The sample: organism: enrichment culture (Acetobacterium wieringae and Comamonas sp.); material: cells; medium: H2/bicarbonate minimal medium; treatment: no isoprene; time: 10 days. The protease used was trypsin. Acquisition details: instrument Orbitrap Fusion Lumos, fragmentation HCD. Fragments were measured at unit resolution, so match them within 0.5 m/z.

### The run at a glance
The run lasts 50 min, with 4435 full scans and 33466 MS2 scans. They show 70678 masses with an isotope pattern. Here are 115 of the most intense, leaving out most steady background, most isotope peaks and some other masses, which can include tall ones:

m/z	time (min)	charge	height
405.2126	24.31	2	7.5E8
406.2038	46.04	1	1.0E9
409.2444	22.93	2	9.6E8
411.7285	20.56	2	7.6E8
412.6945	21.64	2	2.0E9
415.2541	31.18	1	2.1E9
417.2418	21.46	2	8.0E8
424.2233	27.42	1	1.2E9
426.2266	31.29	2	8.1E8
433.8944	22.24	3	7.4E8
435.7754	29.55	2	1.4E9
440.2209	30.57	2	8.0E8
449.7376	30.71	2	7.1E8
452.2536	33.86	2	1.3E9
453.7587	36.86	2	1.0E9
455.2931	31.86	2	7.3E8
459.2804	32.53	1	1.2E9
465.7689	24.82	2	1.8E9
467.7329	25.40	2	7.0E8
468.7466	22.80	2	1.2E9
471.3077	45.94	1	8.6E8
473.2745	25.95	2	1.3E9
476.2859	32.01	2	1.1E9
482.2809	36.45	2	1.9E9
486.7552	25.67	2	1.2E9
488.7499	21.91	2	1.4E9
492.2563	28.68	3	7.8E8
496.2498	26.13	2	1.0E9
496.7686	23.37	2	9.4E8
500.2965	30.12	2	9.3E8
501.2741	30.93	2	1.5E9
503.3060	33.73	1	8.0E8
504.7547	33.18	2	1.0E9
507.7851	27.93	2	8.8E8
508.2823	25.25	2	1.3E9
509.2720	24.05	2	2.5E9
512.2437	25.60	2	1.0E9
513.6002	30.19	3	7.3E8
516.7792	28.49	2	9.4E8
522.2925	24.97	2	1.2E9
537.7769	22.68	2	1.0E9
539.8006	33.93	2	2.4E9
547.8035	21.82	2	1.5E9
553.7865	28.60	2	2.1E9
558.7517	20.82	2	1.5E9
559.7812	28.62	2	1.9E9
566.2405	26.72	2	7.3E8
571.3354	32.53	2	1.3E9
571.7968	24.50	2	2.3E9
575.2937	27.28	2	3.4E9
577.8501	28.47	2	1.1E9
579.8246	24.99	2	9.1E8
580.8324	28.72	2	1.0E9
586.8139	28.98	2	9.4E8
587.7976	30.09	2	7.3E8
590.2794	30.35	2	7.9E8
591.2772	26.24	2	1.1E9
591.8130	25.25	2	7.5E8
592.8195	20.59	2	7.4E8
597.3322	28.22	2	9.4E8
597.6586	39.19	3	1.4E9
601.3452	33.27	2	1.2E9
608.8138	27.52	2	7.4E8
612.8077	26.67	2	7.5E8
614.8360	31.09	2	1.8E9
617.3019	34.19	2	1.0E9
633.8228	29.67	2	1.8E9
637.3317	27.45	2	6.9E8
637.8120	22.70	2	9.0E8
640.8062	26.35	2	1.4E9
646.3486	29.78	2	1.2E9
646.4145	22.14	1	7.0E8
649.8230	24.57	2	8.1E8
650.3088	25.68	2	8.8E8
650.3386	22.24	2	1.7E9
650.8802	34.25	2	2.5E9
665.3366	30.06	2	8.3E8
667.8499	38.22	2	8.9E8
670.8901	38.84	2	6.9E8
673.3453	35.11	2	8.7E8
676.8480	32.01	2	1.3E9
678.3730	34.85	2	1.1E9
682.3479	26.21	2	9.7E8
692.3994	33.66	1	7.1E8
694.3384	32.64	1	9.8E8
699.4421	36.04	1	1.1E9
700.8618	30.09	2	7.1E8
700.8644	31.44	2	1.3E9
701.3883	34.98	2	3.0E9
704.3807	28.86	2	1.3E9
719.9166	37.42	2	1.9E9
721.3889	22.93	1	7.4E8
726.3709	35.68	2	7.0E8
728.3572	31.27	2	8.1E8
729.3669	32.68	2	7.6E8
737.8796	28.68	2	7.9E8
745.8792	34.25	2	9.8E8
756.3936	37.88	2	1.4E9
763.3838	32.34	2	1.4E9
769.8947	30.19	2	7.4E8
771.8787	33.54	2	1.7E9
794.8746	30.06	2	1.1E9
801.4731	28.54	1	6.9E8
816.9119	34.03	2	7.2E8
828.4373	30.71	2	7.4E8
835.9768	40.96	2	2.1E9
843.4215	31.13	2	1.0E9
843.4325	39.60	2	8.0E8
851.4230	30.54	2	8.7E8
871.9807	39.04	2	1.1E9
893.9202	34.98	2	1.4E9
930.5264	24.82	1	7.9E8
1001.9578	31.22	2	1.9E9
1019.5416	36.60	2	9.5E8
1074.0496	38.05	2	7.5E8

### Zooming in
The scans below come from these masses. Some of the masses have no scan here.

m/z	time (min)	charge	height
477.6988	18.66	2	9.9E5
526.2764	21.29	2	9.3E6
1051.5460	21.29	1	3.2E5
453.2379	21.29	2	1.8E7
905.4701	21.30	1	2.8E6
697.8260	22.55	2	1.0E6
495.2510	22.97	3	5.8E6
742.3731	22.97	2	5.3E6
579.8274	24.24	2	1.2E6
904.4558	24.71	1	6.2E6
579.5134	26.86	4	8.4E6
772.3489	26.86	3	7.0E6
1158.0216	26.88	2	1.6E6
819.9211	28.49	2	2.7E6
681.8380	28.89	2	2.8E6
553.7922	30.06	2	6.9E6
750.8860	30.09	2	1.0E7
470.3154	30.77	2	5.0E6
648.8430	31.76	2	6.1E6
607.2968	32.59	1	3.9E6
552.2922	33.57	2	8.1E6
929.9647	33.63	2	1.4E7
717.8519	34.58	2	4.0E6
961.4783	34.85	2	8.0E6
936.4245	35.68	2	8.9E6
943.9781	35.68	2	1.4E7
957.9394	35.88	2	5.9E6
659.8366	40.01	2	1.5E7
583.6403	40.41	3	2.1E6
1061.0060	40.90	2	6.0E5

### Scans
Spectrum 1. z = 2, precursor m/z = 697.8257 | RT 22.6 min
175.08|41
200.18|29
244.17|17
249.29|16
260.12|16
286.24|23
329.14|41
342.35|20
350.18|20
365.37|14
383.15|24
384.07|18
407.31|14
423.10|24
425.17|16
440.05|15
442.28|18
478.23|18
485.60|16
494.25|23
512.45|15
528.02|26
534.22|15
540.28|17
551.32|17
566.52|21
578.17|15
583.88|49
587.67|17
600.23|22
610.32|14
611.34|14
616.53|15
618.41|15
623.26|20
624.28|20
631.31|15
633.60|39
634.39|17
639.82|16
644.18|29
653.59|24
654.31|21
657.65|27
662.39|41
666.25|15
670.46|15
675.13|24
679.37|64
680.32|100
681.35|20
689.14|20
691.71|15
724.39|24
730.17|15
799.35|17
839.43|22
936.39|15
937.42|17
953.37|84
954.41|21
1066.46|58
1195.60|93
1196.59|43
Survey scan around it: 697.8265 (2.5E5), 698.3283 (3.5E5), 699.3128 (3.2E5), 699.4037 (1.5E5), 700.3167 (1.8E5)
Match: AKELNDTESMEK (prob. 0.99)
Peak identities:
ion	m/z
y10	1195.60
y8	953.37
y9	1066.46
y10 iso1	1196.59
b3	329.14
y11²⁺	662.39
b2	200.18
y6	724.39
y4	494.25
y7	839.43
y8 iso1	954.41
b6-NH3	654.31
prec-H2O²⁺	689.14
y5	623.26
b4	442.28
b4-NH3	425.17
y8-NH3	936.39
y3	407.31

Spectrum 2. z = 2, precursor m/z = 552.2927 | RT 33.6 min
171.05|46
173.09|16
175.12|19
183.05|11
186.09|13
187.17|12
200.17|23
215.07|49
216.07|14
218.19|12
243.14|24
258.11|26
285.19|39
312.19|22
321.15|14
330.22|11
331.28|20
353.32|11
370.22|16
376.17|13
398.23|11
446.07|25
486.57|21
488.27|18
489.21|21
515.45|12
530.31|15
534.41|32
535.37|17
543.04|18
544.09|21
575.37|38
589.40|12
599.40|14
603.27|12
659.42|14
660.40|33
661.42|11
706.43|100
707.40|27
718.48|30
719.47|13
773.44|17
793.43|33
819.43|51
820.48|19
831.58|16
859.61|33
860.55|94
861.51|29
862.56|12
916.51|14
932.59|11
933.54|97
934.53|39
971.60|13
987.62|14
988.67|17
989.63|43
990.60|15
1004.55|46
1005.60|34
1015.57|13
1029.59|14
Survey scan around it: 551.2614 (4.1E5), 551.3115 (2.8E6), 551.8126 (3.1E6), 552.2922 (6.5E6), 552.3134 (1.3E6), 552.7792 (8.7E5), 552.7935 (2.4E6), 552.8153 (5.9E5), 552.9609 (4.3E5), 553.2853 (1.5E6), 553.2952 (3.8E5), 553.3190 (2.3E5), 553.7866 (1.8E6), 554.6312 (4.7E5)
Match: VANLMEDIAK (prob. 0.99)
Peak identities:
ion	m/z
y6	706.43
y8	933.54
y7	819.43
b2	171.05
y9	1004.55
b3	285.19
y8 iso1	934.53
y5	575.37
y9 iso1	1005.60
y6 iso1	707.40
y2-H2O	200.17
y3	331.28
y7 iso1	820.48
b7	773.44
a4	370.22
y8-NH3	916.51
y2	218.19
b4	398.23

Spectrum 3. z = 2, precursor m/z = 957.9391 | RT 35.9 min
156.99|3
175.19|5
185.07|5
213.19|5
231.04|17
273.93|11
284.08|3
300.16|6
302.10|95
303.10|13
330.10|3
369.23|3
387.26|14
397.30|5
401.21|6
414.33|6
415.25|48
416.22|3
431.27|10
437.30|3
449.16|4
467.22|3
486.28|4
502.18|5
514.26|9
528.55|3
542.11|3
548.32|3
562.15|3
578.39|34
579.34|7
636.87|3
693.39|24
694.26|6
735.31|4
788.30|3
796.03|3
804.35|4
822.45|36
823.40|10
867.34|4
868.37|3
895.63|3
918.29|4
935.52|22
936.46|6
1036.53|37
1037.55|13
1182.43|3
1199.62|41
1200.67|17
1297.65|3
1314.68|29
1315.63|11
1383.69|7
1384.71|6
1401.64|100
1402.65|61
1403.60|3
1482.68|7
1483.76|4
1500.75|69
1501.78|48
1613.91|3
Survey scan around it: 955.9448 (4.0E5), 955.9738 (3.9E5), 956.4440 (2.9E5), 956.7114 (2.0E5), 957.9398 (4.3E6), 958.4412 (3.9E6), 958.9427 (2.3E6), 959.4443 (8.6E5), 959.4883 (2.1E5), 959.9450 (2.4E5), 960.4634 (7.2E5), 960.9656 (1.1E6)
Match: DDAIVSDYTIEDFQQR (prob. 0.99)
Peak identities:
ion	m/z
y11	1401.64
b3	302.10
y12	1500.75
y11 iso1	1402.65
y12 iso1	1501.78
b4	415.25
y9	1199.62
y8	1036.53
y6	822.45
y4	578.39
y10	1314.68
y5	693.39
y7	935.52
b2	231.04
y9 iso1	1200.67
a4	387.26
y8 iso1	1037.55
y10 iso1	1315.63
y6 iso1	823.40
y3	431.27
b5	514.26
y4 iso1	579.34
y11-H2O	1383.69
y12-H2O	1482.68
y3-NH3	414.33
y5 iso1	694.26
y7 iso1	936.46
y1	175.19
b4-H2O	397.30
b2-H2O	213.19
y6-H2O	804.35
a5	486.28
y10-NH3	1297.65
b3-H2O	284.08
y13	1613.91
b4 iso1	416.22

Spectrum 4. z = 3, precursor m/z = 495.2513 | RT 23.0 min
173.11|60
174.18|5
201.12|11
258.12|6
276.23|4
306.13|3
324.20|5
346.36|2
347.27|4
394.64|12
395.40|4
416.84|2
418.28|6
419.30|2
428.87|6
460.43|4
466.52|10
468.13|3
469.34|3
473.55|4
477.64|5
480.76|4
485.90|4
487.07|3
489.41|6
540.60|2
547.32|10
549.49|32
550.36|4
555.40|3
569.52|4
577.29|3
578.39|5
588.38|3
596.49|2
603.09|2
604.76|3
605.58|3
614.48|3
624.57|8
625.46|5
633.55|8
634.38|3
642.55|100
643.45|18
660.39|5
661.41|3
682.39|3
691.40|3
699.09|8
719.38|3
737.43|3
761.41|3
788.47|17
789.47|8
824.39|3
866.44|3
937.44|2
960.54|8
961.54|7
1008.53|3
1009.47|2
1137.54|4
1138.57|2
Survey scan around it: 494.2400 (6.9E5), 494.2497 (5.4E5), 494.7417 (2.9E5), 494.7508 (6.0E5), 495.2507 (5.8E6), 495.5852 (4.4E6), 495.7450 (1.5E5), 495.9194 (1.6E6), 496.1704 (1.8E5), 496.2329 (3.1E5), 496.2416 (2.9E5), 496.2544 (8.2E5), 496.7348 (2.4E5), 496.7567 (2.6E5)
Match: SLGEHGDKLEAAEK (prob. 0.99)
Peak identities:
ion	m/z
y12²⁺	642.55
a2	173.11
y10²⁺	549.49
y7	788.47
y7²⁺	394.64
b2	201.12
y13³⁺	466.52
y5	547.32
y13²⁺	699.09
y7 iso1	789.47
y9	960.54
y4	418.28
y6	660.39
y9²⁺	480.76
b11	1137.54
y3	347.27
y2	276.23
b8	824.39
b9²⁺	469.34
b11 iso1	1138.57
y4 iso1	419.30
b9	937.44

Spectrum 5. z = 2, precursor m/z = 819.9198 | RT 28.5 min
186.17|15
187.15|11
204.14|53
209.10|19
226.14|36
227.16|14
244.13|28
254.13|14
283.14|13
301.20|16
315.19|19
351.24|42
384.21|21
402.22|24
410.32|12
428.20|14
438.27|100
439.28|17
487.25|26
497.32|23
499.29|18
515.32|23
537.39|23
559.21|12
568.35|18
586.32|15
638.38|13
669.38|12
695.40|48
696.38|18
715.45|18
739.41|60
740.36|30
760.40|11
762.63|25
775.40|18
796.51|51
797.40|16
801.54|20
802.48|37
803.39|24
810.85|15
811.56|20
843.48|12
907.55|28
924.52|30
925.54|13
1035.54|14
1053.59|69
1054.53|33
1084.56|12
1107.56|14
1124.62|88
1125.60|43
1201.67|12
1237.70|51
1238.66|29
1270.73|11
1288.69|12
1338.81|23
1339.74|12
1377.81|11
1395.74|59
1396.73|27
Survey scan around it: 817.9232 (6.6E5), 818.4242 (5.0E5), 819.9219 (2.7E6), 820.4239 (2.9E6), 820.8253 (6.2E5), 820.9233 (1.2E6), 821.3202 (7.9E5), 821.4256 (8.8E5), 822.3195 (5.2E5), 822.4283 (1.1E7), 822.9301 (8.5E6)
Match: DKGTLAEQTGTVSFGK (prob. 0.99)
Peak identities:
ion	m/z
y4	438.27
y11	1124.62
y10	1053.59
y14	1395.74
y2	204.14
y8	796.51
y12	1237.70
y7	695.40
y11 iso1	1125.60
y3	351.24
b2-H2O	226.14
y10 iso1	1054.53
y9	924.52
y12 iso1	1238.66
b2	244.13
y14 iso1	1396.73
a5	487.25
y15²⁺	762.63
b4	402.22
b5-H2O	497.32
y5	537.39
y13	1338.81
b5	515.32
b4-H2O	384.21
b6-H2O	568.35
y7 iso1	696.38
b7	715.45
y4 iso1	439.28
y8 iso1	797.40
b3	301.20
b6	586.32
y2-H2O	186.17
prec-H2O²⁺	810.85
y10-H2O	1035.54
y11-NH3	1107.56
y6	638.38
b3-H2O	283.14
y9 iso1	925.54
b12	1201.67
y13 iso1	1339.74
b11-H2O	1084.56
b8	843.48
b13	1288.69
b13-H2O	1270.73

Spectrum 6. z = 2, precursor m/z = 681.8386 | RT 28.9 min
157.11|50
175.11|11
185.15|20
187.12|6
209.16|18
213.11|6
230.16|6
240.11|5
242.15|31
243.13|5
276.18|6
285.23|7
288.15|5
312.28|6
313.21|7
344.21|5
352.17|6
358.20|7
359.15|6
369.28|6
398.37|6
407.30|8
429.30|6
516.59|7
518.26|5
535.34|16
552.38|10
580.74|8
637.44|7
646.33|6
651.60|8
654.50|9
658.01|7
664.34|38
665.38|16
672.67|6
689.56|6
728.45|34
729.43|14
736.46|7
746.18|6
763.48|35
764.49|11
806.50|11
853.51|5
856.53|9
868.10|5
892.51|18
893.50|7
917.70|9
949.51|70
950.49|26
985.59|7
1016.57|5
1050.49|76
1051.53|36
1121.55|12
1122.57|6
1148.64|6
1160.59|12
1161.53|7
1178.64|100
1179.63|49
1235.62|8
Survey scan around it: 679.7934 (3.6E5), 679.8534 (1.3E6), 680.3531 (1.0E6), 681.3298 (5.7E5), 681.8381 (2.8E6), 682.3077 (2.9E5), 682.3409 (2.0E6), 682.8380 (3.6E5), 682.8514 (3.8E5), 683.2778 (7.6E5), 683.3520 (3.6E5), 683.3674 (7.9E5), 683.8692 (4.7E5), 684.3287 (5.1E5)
Match: AIGATGEVEQMTR (prob. 0.99)
Peak identities:
ion	m/z
y11	1178.64
y9	1050.49
y8	949.51
a2 or y1-H2O	157.11
y11 iso1	1179.63
y5	664.34
y9 iso1	1051.53
y6	763.48
b3	242.15
y8 iso1	950.49
b2	185.15
y7	892.51
y4	535.34
y5 iso1	665.38
y10	1121.55
y11-H2O or a12	1160.59
y6 iso1	764.49
y1	175.11
y10-H2O²⁺	552.38
y11-H2O²⁺	580.74
y3	407.30
y7 iso1	893.50
b4	313.21
a4	285.23
y10 iso1	1122.57
y2	276.18
y4-NH3	518.26

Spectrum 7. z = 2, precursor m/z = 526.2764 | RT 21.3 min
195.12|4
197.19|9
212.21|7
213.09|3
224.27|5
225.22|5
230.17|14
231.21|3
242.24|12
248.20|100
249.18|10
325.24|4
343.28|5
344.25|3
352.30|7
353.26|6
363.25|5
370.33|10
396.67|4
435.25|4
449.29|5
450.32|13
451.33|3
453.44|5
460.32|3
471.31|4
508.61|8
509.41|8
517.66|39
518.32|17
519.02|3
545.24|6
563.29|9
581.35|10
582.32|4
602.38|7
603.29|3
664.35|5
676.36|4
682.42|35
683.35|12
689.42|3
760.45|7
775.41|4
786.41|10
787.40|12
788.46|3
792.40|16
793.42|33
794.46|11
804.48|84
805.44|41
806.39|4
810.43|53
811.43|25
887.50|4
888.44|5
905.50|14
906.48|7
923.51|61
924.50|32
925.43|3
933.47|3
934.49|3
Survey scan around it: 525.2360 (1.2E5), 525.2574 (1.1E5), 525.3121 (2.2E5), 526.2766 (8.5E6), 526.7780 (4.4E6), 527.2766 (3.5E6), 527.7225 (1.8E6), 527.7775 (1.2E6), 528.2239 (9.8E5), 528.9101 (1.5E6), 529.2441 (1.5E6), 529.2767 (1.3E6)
Match: KLQTMSDTK (prob. 0.99)
Peak identities:
ion	m/z
y2	248.20
b7	804.48
y8	923.51
y7	810.43
b7 iso1	805.44
prec-H2O²⁺	517.66
y6	682.42
y7-NH3	793.42
y8 iso1	924.50
y7 iso1	811.43
y7-H2O	792.40
y2-H2O	230.17
b8	905.50
y4	450.32
y6 iso1	683.35
b7-NH3	787.40
b2	242.24
y7-NH3 iso1	794.46
b7-H2O	786.41
y5	581.35
b3	370.33
y5-H2O	563.29
b5	602.38
b3-H2O	352.30
y3	363.25
y6-H2O	664.35
b2-NH3	225.22
b8-NH3	888.44
b2-H2O	224.27
y5 iso1	582.32
b4	471.31
b8-H2O	887.50
b5 iso1	603.29
y4 iso1	451.33
b7-NH3 iso1	788.46
b6	689.42

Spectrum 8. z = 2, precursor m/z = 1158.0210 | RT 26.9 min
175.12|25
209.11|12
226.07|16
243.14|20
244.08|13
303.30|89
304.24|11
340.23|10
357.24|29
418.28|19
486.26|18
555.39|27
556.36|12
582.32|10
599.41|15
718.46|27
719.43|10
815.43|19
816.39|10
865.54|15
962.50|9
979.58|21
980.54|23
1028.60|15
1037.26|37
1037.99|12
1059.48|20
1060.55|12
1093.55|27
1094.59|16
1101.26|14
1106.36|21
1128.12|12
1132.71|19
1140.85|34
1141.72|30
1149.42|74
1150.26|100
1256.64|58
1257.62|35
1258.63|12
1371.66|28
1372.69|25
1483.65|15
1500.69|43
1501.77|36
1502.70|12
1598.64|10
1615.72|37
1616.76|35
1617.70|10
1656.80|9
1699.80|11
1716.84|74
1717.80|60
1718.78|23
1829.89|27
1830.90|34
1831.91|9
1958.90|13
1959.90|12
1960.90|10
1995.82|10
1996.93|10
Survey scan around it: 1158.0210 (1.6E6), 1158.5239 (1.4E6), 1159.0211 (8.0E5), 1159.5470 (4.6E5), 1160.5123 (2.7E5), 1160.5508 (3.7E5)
Match: NKNELTDEDYNNFYHDKR (prob. 0.99)
Peak identities:
ion	m/z
y2	303.30
prec-H2O²⁺	1149.42
y13	1716.84
y13 iso1	1717.80
y9	1256.64
y11	1500.69
y12	1615.72
y16²⁺	1037.26
y11 iso1	1501.77
y12 iso1	1616.76
y9 iso1	1257.62
y14 iso1	1830.90
b3	357.24
y10	1371.66
y14	1829.89
y5	718.46
y8	1093.55
y4	555.39
y10 iso1	1372.69
y1	175.12
y7	979.58
b9	1059.48
b2	243.14
y3	418.28
b7	815.43
b4	486.26
b2-NH3	226.07
y8 iso1	1094.59
b5	599.41
y11-NH3	1483.65
y6	865.54
y17²⁺	1101.26
y15	1958.90
y4 iso1	556.36
b9 iso1	1060.55
y15 iso1	1959.90
y13-NH3	1699.80
y5 iso1	719.43
y12-NH3	1598.64
b5-NH3	582.32
b16-NH3 iso1	1996.93
b7 iso1	816.39
b3-NH3	340.23
b16-NH3	1995.82
y7-NH3	962.50

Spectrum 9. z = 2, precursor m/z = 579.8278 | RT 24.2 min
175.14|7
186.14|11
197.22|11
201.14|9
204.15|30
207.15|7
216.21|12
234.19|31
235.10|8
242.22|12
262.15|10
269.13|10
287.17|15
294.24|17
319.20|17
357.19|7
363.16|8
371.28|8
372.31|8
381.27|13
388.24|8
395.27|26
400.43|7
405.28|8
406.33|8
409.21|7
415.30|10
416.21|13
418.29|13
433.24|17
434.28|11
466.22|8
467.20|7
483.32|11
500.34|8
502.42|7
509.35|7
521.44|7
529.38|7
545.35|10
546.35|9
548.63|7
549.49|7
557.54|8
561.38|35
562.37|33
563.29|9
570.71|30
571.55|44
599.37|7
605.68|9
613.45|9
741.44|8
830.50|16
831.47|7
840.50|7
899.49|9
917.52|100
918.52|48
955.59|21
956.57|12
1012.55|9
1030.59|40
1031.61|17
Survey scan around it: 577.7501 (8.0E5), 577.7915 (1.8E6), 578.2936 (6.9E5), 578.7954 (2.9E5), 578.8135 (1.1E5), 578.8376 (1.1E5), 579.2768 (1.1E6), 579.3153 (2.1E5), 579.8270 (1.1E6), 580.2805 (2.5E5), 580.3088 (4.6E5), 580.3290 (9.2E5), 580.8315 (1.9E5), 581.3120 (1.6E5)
Match: KISGNIQVDGK (prob. 0.99)
Peak identities:
ion	m/z
y9	917.52
y9 iso1	918.52
y10	1030.59
y2	204.15
prec-H2O²⁺	570.71
b9	955.59
y3	319.20
y10 iso1	1031.61
y8	830.50
y4	418.29
b2	242.22
b9 iso1	956.57
y2-H2O	186.14
b5-NH3	483.32
y5	546.35
y9-H2O	899.49
b10	1012.55
b6	613.45
b5	500.34
b7	741.44
b7²⁺	371.28
b8	840.50
y5-NH3	529.38
y8 iso1	831.47

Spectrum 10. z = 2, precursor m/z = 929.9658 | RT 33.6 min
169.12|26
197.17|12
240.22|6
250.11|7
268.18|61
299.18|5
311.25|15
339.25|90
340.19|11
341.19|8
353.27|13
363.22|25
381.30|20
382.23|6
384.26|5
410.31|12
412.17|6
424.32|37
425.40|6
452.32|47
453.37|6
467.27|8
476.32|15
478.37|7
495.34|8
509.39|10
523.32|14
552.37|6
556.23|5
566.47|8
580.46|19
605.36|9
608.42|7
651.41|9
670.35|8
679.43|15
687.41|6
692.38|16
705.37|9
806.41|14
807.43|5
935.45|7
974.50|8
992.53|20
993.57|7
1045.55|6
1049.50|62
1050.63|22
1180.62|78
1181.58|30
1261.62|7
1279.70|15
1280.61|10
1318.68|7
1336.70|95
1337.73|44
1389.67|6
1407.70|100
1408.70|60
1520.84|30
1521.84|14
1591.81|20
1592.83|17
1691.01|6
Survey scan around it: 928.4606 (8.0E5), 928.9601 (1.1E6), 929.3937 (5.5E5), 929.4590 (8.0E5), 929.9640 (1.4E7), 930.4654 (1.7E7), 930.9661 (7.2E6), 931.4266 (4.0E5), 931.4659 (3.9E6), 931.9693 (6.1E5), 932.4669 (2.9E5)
Match: APVAIAGVMGGENSEITDK (prob. 0.99)
Peak identities:
ion	m/z
y14	1407.70
y13	1336.70
b4	339.25
y11	1180.62
y10	1049.50
b3	268.18
y14 iso1	1408.70
b5	452.32
y13 iso1	1337.73
a5	424.32
y15	1520.84
y11 iso1	1181.58
b2	169.12
y3	363.22
y10 iso1	1050.63
y9	992.53
y16	1591.81
b7	580.46
y16 iso1	1592.83
y6	692.38
a4	311.25
b8	679.43
y4	476.32
y12	1279.70
b6	523.32
y15 iso1	1521.84
y7	806.41
y12 iso1	1280.61
a8	651.41
y5	605.36
y9-H2O	974.50
a6	495.34
y8	935.45
b3-H2O	250.11
y12-H2O	1261.62
y13-H2O	1318.68
y9 iso1	993.57
a3	240.22
b5 iso1	453.37
y14-H2O	1389.67
a7	552.37
y17	1691.01
y7 iso1	807.43

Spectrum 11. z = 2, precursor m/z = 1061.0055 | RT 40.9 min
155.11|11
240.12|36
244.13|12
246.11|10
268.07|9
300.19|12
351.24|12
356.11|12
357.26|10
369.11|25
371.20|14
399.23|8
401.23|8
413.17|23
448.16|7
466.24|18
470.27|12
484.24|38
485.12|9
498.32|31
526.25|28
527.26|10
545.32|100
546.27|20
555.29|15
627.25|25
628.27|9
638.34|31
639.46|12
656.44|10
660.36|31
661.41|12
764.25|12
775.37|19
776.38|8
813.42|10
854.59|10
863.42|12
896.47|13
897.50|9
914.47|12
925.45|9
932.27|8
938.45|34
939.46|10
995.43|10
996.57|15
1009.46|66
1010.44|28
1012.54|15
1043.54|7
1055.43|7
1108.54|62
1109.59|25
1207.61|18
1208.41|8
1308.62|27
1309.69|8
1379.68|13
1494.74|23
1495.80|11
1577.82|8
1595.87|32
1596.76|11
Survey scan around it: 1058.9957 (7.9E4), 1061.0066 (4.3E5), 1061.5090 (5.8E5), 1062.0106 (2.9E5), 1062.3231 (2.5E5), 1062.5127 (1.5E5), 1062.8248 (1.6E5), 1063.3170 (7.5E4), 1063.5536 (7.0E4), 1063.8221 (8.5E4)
Match: [Gln->pyro-Glu]-QFPGITDATVVAYDDPSDVK (prob. 0.99)
Peak identities:
ion	m/z
y5	545.32
y9	1009.46
y10	1108.54
y8	938.45
y15	1595.87
a5	498.32
y6	660.36
y9 iso1	1010.44
b5	526.25
y12	1308.62
y10 iso1	1109.59
b6	627.25
y14	1494.74
b4	413.17
y5 iso1	546.27
y7	775.37
y11	1207.61
b10-NH3 or y19-H2O²⁺	996.57
y13	1379.68
b9-H2O	896.47
b9	914.47
b3	356.11
y6 iso1	661.41
y15 iso1	1596.76
y14 iso1	1495.80
b8	813.42
y8 iso1	939.46
b10-H2O	995.43
y2	246.11
b6 iso1	628.27
y11 iso1	1208.41
y18²⁺	932.27
y7 iso1	776.38
y12 iso1	1309.69
y15-H2O	1577.82
y4	448.16

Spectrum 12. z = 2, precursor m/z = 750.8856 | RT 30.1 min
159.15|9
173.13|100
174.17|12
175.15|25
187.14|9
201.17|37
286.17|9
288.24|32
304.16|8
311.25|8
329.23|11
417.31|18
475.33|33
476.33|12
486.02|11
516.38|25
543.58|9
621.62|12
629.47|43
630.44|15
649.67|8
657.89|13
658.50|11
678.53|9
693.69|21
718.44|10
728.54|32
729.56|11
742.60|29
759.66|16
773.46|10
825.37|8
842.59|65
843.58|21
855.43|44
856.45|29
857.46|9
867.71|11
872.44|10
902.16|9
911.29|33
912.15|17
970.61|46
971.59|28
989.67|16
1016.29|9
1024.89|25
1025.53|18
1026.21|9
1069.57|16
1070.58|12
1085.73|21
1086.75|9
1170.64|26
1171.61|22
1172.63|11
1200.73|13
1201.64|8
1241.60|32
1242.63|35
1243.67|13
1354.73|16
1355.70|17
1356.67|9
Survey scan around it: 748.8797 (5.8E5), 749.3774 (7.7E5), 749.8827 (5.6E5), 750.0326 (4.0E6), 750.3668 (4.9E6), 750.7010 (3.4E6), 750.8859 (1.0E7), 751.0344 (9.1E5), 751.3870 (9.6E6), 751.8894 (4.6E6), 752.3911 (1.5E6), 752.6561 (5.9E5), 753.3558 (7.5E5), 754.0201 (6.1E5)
Match: DANDDKNVIVEIR (prob. 0.99)
Peak identities:
ion	m/z
y7	842.59
y8	970.61
b8-NH3	855.43
y5	629.47
y2	288.24
y6	728.54
b8-NH3 iso1	856.45
y8 iso1	971.59
y4	516.38
y1	175.15
y7 iso1	843.58
y9	1085.73
y12²⁺	693.69
y3	417.31
y5 iso1	630.44
y10	1200.73
y11²⁺	657.89
y6 iso1	729.56
y8²⁺	486.02
b8	872.44
b7	773.46
a2	159.15
b2	187.14
y9 iso1	1086.75
y9²⁺	543.58
y10 iso1	1201.64

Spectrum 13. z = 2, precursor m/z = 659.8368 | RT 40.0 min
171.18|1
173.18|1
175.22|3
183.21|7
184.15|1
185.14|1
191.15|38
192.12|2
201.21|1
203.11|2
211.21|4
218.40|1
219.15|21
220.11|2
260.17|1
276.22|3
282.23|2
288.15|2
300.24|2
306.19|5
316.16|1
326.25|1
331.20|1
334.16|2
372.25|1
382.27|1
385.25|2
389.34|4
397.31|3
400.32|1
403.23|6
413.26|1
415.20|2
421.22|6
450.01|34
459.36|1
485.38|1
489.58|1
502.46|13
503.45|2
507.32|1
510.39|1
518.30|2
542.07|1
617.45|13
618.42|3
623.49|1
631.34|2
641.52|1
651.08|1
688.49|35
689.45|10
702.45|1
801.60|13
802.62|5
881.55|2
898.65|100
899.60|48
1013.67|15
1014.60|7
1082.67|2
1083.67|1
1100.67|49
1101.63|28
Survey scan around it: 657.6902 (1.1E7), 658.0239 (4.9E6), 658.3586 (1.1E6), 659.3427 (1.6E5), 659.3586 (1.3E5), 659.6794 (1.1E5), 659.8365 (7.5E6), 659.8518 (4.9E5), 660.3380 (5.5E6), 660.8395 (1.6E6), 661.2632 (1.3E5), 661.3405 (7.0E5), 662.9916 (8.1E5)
Match: SMSDPIADLLTR (prob. 0.99)
Peak identities:
ion	m/z
y8	898.65
y10	1100.67
y8 iso1	899.60
a2	191.15
y6	688.49
y8²⁺	450.01
y10 iso1	1101.63
b2	219.15
y9	1013.67
y7	801.60
y5	617.45
y4	502.46
y6 iso1	689.45
y9 iso1	1014.60
b4-H2O	403.23
b4	421.22
b3	306.19
y7 iso1	802.62
y3	389.34
y2	276.22
y1	175.22
y5 iso1	618.42
y4 iso1	503.45
y8-NH3	881.55

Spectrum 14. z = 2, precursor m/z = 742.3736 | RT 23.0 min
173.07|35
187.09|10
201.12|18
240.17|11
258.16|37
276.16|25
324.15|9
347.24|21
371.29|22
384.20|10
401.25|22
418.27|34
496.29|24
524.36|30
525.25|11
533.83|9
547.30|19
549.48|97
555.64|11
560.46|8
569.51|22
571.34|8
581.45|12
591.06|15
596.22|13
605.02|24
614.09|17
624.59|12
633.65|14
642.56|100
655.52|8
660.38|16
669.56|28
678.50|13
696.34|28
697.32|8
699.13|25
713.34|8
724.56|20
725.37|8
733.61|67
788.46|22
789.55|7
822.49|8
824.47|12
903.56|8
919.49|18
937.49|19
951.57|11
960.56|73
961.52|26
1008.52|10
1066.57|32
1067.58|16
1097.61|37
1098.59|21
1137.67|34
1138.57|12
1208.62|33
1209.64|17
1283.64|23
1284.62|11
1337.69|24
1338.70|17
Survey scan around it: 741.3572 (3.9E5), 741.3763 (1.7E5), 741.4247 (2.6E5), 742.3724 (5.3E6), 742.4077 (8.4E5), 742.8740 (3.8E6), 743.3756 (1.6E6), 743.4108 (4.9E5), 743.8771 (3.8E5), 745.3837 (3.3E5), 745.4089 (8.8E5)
The same neutral mass as scan 4, at another charge and at about the same time. Recurring here: that scan's y4, y5, y6, y7, y9, y10²⁺, y12²⁺ and y13²⁺.
Match: SLGEHGDKLEAAEK (prob. 0.99)
Peak identities:
ion	m/z
y12²⁺	642.56
y10²⁺	549.48
y9	960.56
prec-H2O²⁺	733.61
y10	1097.61
b3	258.16
a2	173.07
y4	418.27
b11	1137.67
b12	1208.62
b10	1066.57
b5	524.36
b7	696.34
b13²⁺	669.56
y9 iso1	961.52
y2	276.16
y13²⁺	699.13
b13	1337.69
a5	496.29
b12²⁺ or y11-H2O²⁺	605.02
y12	1283.64
y7	788.46
b11²⁺	569.51
y4-NH3	401.25
y3	347.24
y10 iso1	1098.59
b9	937.49
y5	547.30
b9-H2O	919.49
b2	201.12
b13 iso1	1338.70
y11²⁺	614.09
b10 iso1	1067.58
y6	660.38
b6	581.45
b8	824.47
b11 iso1	1138.57
b3-H2O	240.17
y12 iso1	1284.62
b5 iso1	525.25
b10²⁺	533.83
b7 iso1	697.32
y8	903.56
y7 iso1	789.55

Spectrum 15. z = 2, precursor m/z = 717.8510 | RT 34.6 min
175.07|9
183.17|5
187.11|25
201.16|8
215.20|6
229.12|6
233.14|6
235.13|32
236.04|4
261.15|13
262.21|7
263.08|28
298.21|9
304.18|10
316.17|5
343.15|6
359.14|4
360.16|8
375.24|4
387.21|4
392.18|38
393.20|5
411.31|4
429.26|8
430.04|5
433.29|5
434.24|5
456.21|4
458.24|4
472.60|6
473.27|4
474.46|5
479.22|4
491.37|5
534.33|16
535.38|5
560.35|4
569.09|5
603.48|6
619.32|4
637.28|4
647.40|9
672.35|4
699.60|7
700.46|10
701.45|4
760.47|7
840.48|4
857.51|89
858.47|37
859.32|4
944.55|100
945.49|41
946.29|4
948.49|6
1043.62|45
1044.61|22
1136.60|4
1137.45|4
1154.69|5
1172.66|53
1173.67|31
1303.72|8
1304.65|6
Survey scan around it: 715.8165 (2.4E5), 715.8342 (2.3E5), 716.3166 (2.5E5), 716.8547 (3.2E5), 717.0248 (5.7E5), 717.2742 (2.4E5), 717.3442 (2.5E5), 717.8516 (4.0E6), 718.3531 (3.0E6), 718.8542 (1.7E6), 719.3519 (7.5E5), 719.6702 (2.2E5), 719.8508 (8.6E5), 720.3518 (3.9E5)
Match: MMEVSPLITEER (prob. 0.99)
Peak identities:
ion	m/z
y8	944.55
y7	857.51
y10	1172.66
y9	1043.62
y8 iso1	945.49
b3	392.18
y7 iso1	858.47
a2	235.13
y10 iso1	1173.67
b2	263.08
y9 iso1	1044.61
y4	534.33
y2	304.18
y5	647.40
y1	175.07
y7²⁺	429.26
y11	1303.72
y6	760.47
y11 iso1	1304.65
y10-H2O	1154.69
b3 iso1	393.20
y3	433.29
b4	491.37
y4 iso1	535.38
y7-NH3	840.48
b4-H2O	473.27
b5-H2O	560.35

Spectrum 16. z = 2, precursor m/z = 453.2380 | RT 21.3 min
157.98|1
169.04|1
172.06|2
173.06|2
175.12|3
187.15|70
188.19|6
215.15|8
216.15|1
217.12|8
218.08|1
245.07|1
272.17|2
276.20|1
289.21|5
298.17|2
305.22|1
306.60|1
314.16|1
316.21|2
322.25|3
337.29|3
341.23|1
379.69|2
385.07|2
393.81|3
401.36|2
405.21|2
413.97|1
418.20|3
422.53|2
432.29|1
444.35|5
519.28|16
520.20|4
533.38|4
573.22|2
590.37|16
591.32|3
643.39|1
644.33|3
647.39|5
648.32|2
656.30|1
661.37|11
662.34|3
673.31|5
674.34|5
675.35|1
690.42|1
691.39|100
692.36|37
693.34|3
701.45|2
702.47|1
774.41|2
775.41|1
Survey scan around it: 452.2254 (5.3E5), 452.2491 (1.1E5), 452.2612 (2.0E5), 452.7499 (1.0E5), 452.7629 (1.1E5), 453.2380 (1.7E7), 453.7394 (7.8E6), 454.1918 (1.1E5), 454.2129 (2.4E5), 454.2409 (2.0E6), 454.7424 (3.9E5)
Match: TITATENR (prob. 0.99)
Peak identities:
ion	m/z
y6	691.39
a2	187.15
y6 iso1	692.36
y4	519.28
y5	590.37
b2	215.15
y2	289.21
y6-NH3	674.34
prec-H2O²⁺	444.35
y6-H2O	673.31
y4 iso1	520.20
y1	175.12
y5 iso1	591.32
y3	418.20
b3-H2O	298.17
b3	316.21
y2-NH3	272.17
y6-NH3 iso1	675.35

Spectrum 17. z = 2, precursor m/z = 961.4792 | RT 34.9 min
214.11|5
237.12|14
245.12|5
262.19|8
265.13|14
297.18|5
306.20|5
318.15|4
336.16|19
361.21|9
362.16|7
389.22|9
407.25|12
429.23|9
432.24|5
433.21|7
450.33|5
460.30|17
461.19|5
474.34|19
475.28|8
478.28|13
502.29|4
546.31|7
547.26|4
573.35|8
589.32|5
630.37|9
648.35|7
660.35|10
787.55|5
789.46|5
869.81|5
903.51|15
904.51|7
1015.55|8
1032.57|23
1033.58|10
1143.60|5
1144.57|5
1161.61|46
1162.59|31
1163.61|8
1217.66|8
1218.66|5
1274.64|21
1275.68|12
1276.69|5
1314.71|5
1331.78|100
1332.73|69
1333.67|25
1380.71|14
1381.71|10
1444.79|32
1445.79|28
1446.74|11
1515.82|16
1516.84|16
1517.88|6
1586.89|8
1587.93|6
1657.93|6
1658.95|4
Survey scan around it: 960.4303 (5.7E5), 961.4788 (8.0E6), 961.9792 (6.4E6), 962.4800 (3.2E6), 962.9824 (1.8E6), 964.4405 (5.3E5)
Match: TYAAALGIEENEADIVSR (prob. 0.99)
Peak identities:
ion	m/z
y12	1331.78
y12 iso1	1332.73
y10	1161.61
y13	1444.79
y10 iso1	1162.59
y13 iso1	1445.79
y9	1032.57
y11	1274.64
b3	336.16
y4	474.34
b5-H2O	460.30
y14	1515.82
y14 iso1	1516.84
y8	903.51
a2	237.12
b2	265.13
b5	478.28
y11 iso1	1275.68
b4	407.25
y9 iso1	1033.58
y6	660.35
y3	361.21
b4-H2O	389.22
b7-H2O	630.37
y2	262.19
y4 iso1	475.28
y9-NH3	1015.55
y15	1586.89
b6-H2O	573.35
b7	648.35
y8 iso1	904.51
y16	1657.93
y15 iso1	1587.93
y12-NH3	1314.71
y5	589.32
y10-H2O	1143.60
a5	450.33
y7	789.46
b5-H2O iso1	461.19
y2-NH3	245.12
y16 iso1	1658.95
b3-H2O	318.15

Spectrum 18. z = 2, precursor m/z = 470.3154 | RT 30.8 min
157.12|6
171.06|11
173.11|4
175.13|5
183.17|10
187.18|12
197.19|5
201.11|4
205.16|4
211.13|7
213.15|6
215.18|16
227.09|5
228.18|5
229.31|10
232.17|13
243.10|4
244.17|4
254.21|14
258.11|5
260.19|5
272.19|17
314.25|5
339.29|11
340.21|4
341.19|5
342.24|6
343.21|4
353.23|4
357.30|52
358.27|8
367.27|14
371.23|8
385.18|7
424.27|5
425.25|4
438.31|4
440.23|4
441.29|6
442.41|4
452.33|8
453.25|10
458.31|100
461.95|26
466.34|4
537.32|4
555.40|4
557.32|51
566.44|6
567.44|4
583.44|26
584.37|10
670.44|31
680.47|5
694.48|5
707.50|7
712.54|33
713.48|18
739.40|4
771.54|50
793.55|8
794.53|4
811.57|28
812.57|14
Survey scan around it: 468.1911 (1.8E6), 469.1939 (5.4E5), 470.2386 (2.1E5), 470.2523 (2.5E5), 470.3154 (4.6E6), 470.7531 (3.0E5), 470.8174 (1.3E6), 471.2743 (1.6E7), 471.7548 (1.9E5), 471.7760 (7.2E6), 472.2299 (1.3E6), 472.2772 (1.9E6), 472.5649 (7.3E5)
Match: KVEILPLK (prob. 0.90)
Peak identities:
ion	m/z
y3 or b3	357.30
y6	712.54
y7	811.57
y5 or b5	583.44
y6 iso1	713.48
y7 iso1	812.57
b3-H2O or y3-H2O	339.29
b2-NH3	211.13
y6-H2O	694.48
b6	680.47
y2	260.19
b2	228.18
a5	555.40

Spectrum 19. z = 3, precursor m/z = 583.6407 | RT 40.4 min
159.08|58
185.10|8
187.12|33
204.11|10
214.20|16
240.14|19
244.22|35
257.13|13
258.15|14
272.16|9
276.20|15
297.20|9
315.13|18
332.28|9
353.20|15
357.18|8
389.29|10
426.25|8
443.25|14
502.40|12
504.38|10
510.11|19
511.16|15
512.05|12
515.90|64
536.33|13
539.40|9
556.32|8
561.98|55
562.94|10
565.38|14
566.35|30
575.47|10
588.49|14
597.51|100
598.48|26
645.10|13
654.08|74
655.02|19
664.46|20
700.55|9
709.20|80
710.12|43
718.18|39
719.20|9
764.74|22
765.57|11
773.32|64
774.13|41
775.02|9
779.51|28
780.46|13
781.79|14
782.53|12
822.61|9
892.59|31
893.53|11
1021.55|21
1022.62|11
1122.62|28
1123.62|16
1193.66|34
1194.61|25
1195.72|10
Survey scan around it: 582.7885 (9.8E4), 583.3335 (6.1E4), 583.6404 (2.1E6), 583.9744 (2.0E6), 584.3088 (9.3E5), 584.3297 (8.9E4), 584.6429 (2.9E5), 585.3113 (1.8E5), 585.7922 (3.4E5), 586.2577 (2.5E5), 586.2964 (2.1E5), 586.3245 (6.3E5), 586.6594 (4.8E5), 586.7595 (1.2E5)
Match: DAQQIATEIDKFIEK (prob. 0.99)
Peak identities:
ion	m/z
y10²⁺	597.51
y11²⁺	654.08
a2	159.08
y9²⁺	561.98
y12²⁺	718.18
y10	1193.66
b2	187.12
y7	892.59
y6	779.51
y9	1122.62
y10 iso1	1194.61
y8	1021.55
y5	664.46
b3	315.13
y9 iso1	1123.62
y2	276.20
y2-H2O	258.15
y10-H2O²⁺	588.49
b4	443.25
y11-H2O²⁺	645.10
y6 iso1	780.46
y4	536.33
y7 iso1	893.53
y8 iso1	1022.62
y3	389.29
b3-H2O	297.20
b4-NH3	426.25
b5	556.32

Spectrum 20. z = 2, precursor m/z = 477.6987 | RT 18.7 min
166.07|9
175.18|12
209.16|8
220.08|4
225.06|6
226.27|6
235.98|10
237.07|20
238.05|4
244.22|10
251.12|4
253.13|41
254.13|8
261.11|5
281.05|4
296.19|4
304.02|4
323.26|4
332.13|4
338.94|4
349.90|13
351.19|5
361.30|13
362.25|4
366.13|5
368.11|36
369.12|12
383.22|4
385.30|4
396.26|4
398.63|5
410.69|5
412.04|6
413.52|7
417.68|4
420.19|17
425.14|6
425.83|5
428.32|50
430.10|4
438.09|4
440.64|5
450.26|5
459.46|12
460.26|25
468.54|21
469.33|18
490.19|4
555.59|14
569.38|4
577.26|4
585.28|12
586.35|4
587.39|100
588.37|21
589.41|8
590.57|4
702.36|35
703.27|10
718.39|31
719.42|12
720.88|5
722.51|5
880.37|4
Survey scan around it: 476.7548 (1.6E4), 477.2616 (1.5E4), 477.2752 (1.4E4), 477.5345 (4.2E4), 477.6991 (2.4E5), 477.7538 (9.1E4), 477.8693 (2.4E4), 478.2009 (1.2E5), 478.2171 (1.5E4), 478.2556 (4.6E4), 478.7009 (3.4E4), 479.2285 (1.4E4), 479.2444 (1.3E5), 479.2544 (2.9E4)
Match: DHDPEADR (prob. 0.99)
Peak identities:
ion	m/z
y5	587.39
b2	253.13
b3	368.11
y6	702.36
y5 iso1	588.37
y7²⁺	420.19
y3	361.30
b3 iso1	369.12
y1	175.18
y6 iso1	703.27
a2	225.06
y3 iso1	362.25
y4	490.19
y5-H2O	569.38

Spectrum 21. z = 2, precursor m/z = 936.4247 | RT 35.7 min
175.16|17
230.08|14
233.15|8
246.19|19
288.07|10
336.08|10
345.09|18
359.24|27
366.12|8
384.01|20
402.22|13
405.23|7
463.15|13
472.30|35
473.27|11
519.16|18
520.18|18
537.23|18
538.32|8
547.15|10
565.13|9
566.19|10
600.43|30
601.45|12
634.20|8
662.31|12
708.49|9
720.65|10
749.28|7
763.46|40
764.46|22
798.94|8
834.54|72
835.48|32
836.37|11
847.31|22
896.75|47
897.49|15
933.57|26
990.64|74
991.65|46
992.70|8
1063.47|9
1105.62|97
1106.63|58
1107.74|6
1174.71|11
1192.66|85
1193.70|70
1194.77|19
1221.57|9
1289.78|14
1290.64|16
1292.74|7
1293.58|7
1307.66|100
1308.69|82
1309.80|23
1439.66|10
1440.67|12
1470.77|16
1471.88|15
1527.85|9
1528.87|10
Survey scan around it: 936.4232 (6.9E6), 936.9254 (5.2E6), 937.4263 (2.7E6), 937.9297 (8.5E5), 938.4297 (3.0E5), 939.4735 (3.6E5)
Match: no peptide assigned

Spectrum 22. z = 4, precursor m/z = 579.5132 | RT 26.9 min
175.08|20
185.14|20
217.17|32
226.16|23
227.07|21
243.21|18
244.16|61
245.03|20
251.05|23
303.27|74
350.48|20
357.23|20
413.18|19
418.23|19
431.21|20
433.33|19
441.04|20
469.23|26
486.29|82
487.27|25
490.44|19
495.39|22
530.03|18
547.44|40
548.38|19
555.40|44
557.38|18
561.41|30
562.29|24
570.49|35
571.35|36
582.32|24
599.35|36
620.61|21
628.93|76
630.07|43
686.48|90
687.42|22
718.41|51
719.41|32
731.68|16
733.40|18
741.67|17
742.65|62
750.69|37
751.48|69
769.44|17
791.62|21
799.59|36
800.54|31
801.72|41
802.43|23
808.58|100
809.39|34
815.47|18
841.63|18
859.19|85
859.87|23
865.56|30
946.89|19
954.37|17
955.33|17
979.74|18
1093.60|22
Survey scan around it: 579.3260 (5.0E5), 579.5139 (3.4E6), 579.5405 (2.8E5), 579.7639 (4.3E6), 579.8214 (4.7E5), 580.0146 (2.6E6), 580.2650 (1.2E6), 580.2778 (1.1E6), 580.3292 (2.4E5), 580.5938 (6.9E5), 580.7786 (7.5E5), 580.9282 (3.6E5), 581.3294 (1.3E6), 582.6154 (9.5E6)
The same neutral mass as scan 8, in a different charge state and at about the same time. The peaks in common include that scan's b7, y1, y2, y3, y4, y5, y6 and y8.
Match: NKNELTDEDYNNFYHDKR (prob. 0.99)
Peak identities:
ion	m/z
y12²⁺	808.58
y10²⁺	686.48
y13²⁺	859.19
b4	486.29
y9²⁺	628.93
y2	303.27
y5	718.41
y4	555.40
y8²⁺	547.44
y11²⁺	750.69
b5	599.35
b13²⁺	799.59
y6	865.56
b4-NH3	469.23
b4 iso1	487.27
b5-NH3	582.32
b2-NH3	226.16
y8	1093.60
y1	175.08
b3	357.23
y7²⁺	490.44
y3	418.23
y6²⁺	433.33
b7	815.47
b2	243.21

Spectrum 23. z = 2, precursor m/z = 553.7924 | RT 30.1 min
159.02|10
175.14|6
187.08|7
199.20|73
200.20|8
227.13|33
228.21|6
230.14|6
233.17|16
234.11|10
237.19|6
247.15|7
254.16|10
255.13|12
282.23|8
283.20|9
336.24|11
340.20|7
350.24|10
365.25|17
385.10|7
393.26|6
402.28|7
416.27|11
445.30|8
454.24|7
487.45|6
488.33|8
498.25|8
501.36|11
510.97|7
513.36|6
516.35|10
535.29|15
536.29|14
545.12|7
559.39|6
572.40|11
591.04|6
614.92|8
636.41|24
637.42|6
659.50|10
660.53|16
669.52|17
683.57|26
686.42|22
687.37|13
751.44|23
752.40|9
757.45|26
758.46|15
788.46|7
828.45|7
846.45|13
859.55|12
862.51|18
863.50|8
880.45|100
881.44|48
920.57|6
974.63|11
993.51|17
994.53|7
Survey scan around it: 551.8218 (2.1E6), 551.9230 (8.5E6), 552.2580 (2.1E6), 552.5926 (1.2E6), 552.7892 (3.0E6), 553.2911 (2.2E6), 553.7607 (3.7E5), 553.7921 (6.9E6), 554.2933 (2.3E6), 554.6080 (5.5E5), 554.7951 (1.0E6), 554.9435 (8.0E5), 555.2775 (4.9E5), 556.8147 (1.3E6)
Match: LIEDTGLMSK (prob. 0.99)
Peak identities:
ion	m/z
y8	880.45
a2	199.20
y8 iso1	881.44
b2	227.13
y6	636.41
y7	751.44
y9	993.51
y3	365.25
y5	535.29
b5	572.40
y7 iso1	752.40
b4-NH3	454.24
y9 iso1	994.53
y6 iso1	637.42

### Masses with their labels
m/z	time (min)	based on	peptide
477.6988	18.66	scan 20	DHDPEADR
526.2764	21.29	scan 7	KLQTMSDTK
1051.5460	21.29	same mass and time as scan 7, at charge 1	KLQTMSDTK
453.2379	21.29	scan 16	TITATENR
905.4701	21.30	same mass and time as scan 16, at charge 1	TITATENR
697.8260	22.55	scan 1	AKELNDTESMEK
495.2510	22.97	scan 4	SLGEHGDKLEAAEK
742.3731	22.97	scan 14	SLGEHGDKLEAAEK
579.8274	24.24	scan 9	KISGNIQVDGK
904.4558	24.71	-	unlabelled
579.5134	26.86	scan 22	NKNELTDEDYNNFYHDKR
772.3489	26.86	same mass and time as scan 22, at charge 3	NKNELTDEDYNNFYHDKR
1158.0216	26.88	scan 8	NKNELTDEDYNNFYHDKR
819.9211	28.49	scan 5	DKGTLAEQTGTVSFGK
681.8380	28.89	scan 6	AIGATGEVEQMTR
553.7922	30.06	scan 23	LIEDTGLMSK
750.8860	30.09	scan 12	DANDDKNVIVEIR
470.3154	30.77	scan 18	KVEILPLK
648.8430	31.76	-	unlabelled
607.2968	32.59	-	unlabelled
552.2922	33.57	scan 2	VANLMEDIAK
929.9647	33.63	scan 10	APVAIAGVMGGENSEITDK
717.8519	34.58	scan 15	MMEVSPLITEER
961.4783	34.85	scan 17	TYAAALGIEENEADIVSR
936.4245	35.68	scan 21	unlabelled
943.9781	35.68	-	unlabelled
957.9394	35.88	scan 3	DDAIVSDYTIEDFQQR
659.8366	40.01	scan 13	SMSDPIADLLTR
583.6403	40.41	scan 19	DAQQIATEIDKFIEK
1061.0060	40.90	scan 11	[Gln->pyro-Glu]-QFPGITDATVVAYDDPSDVK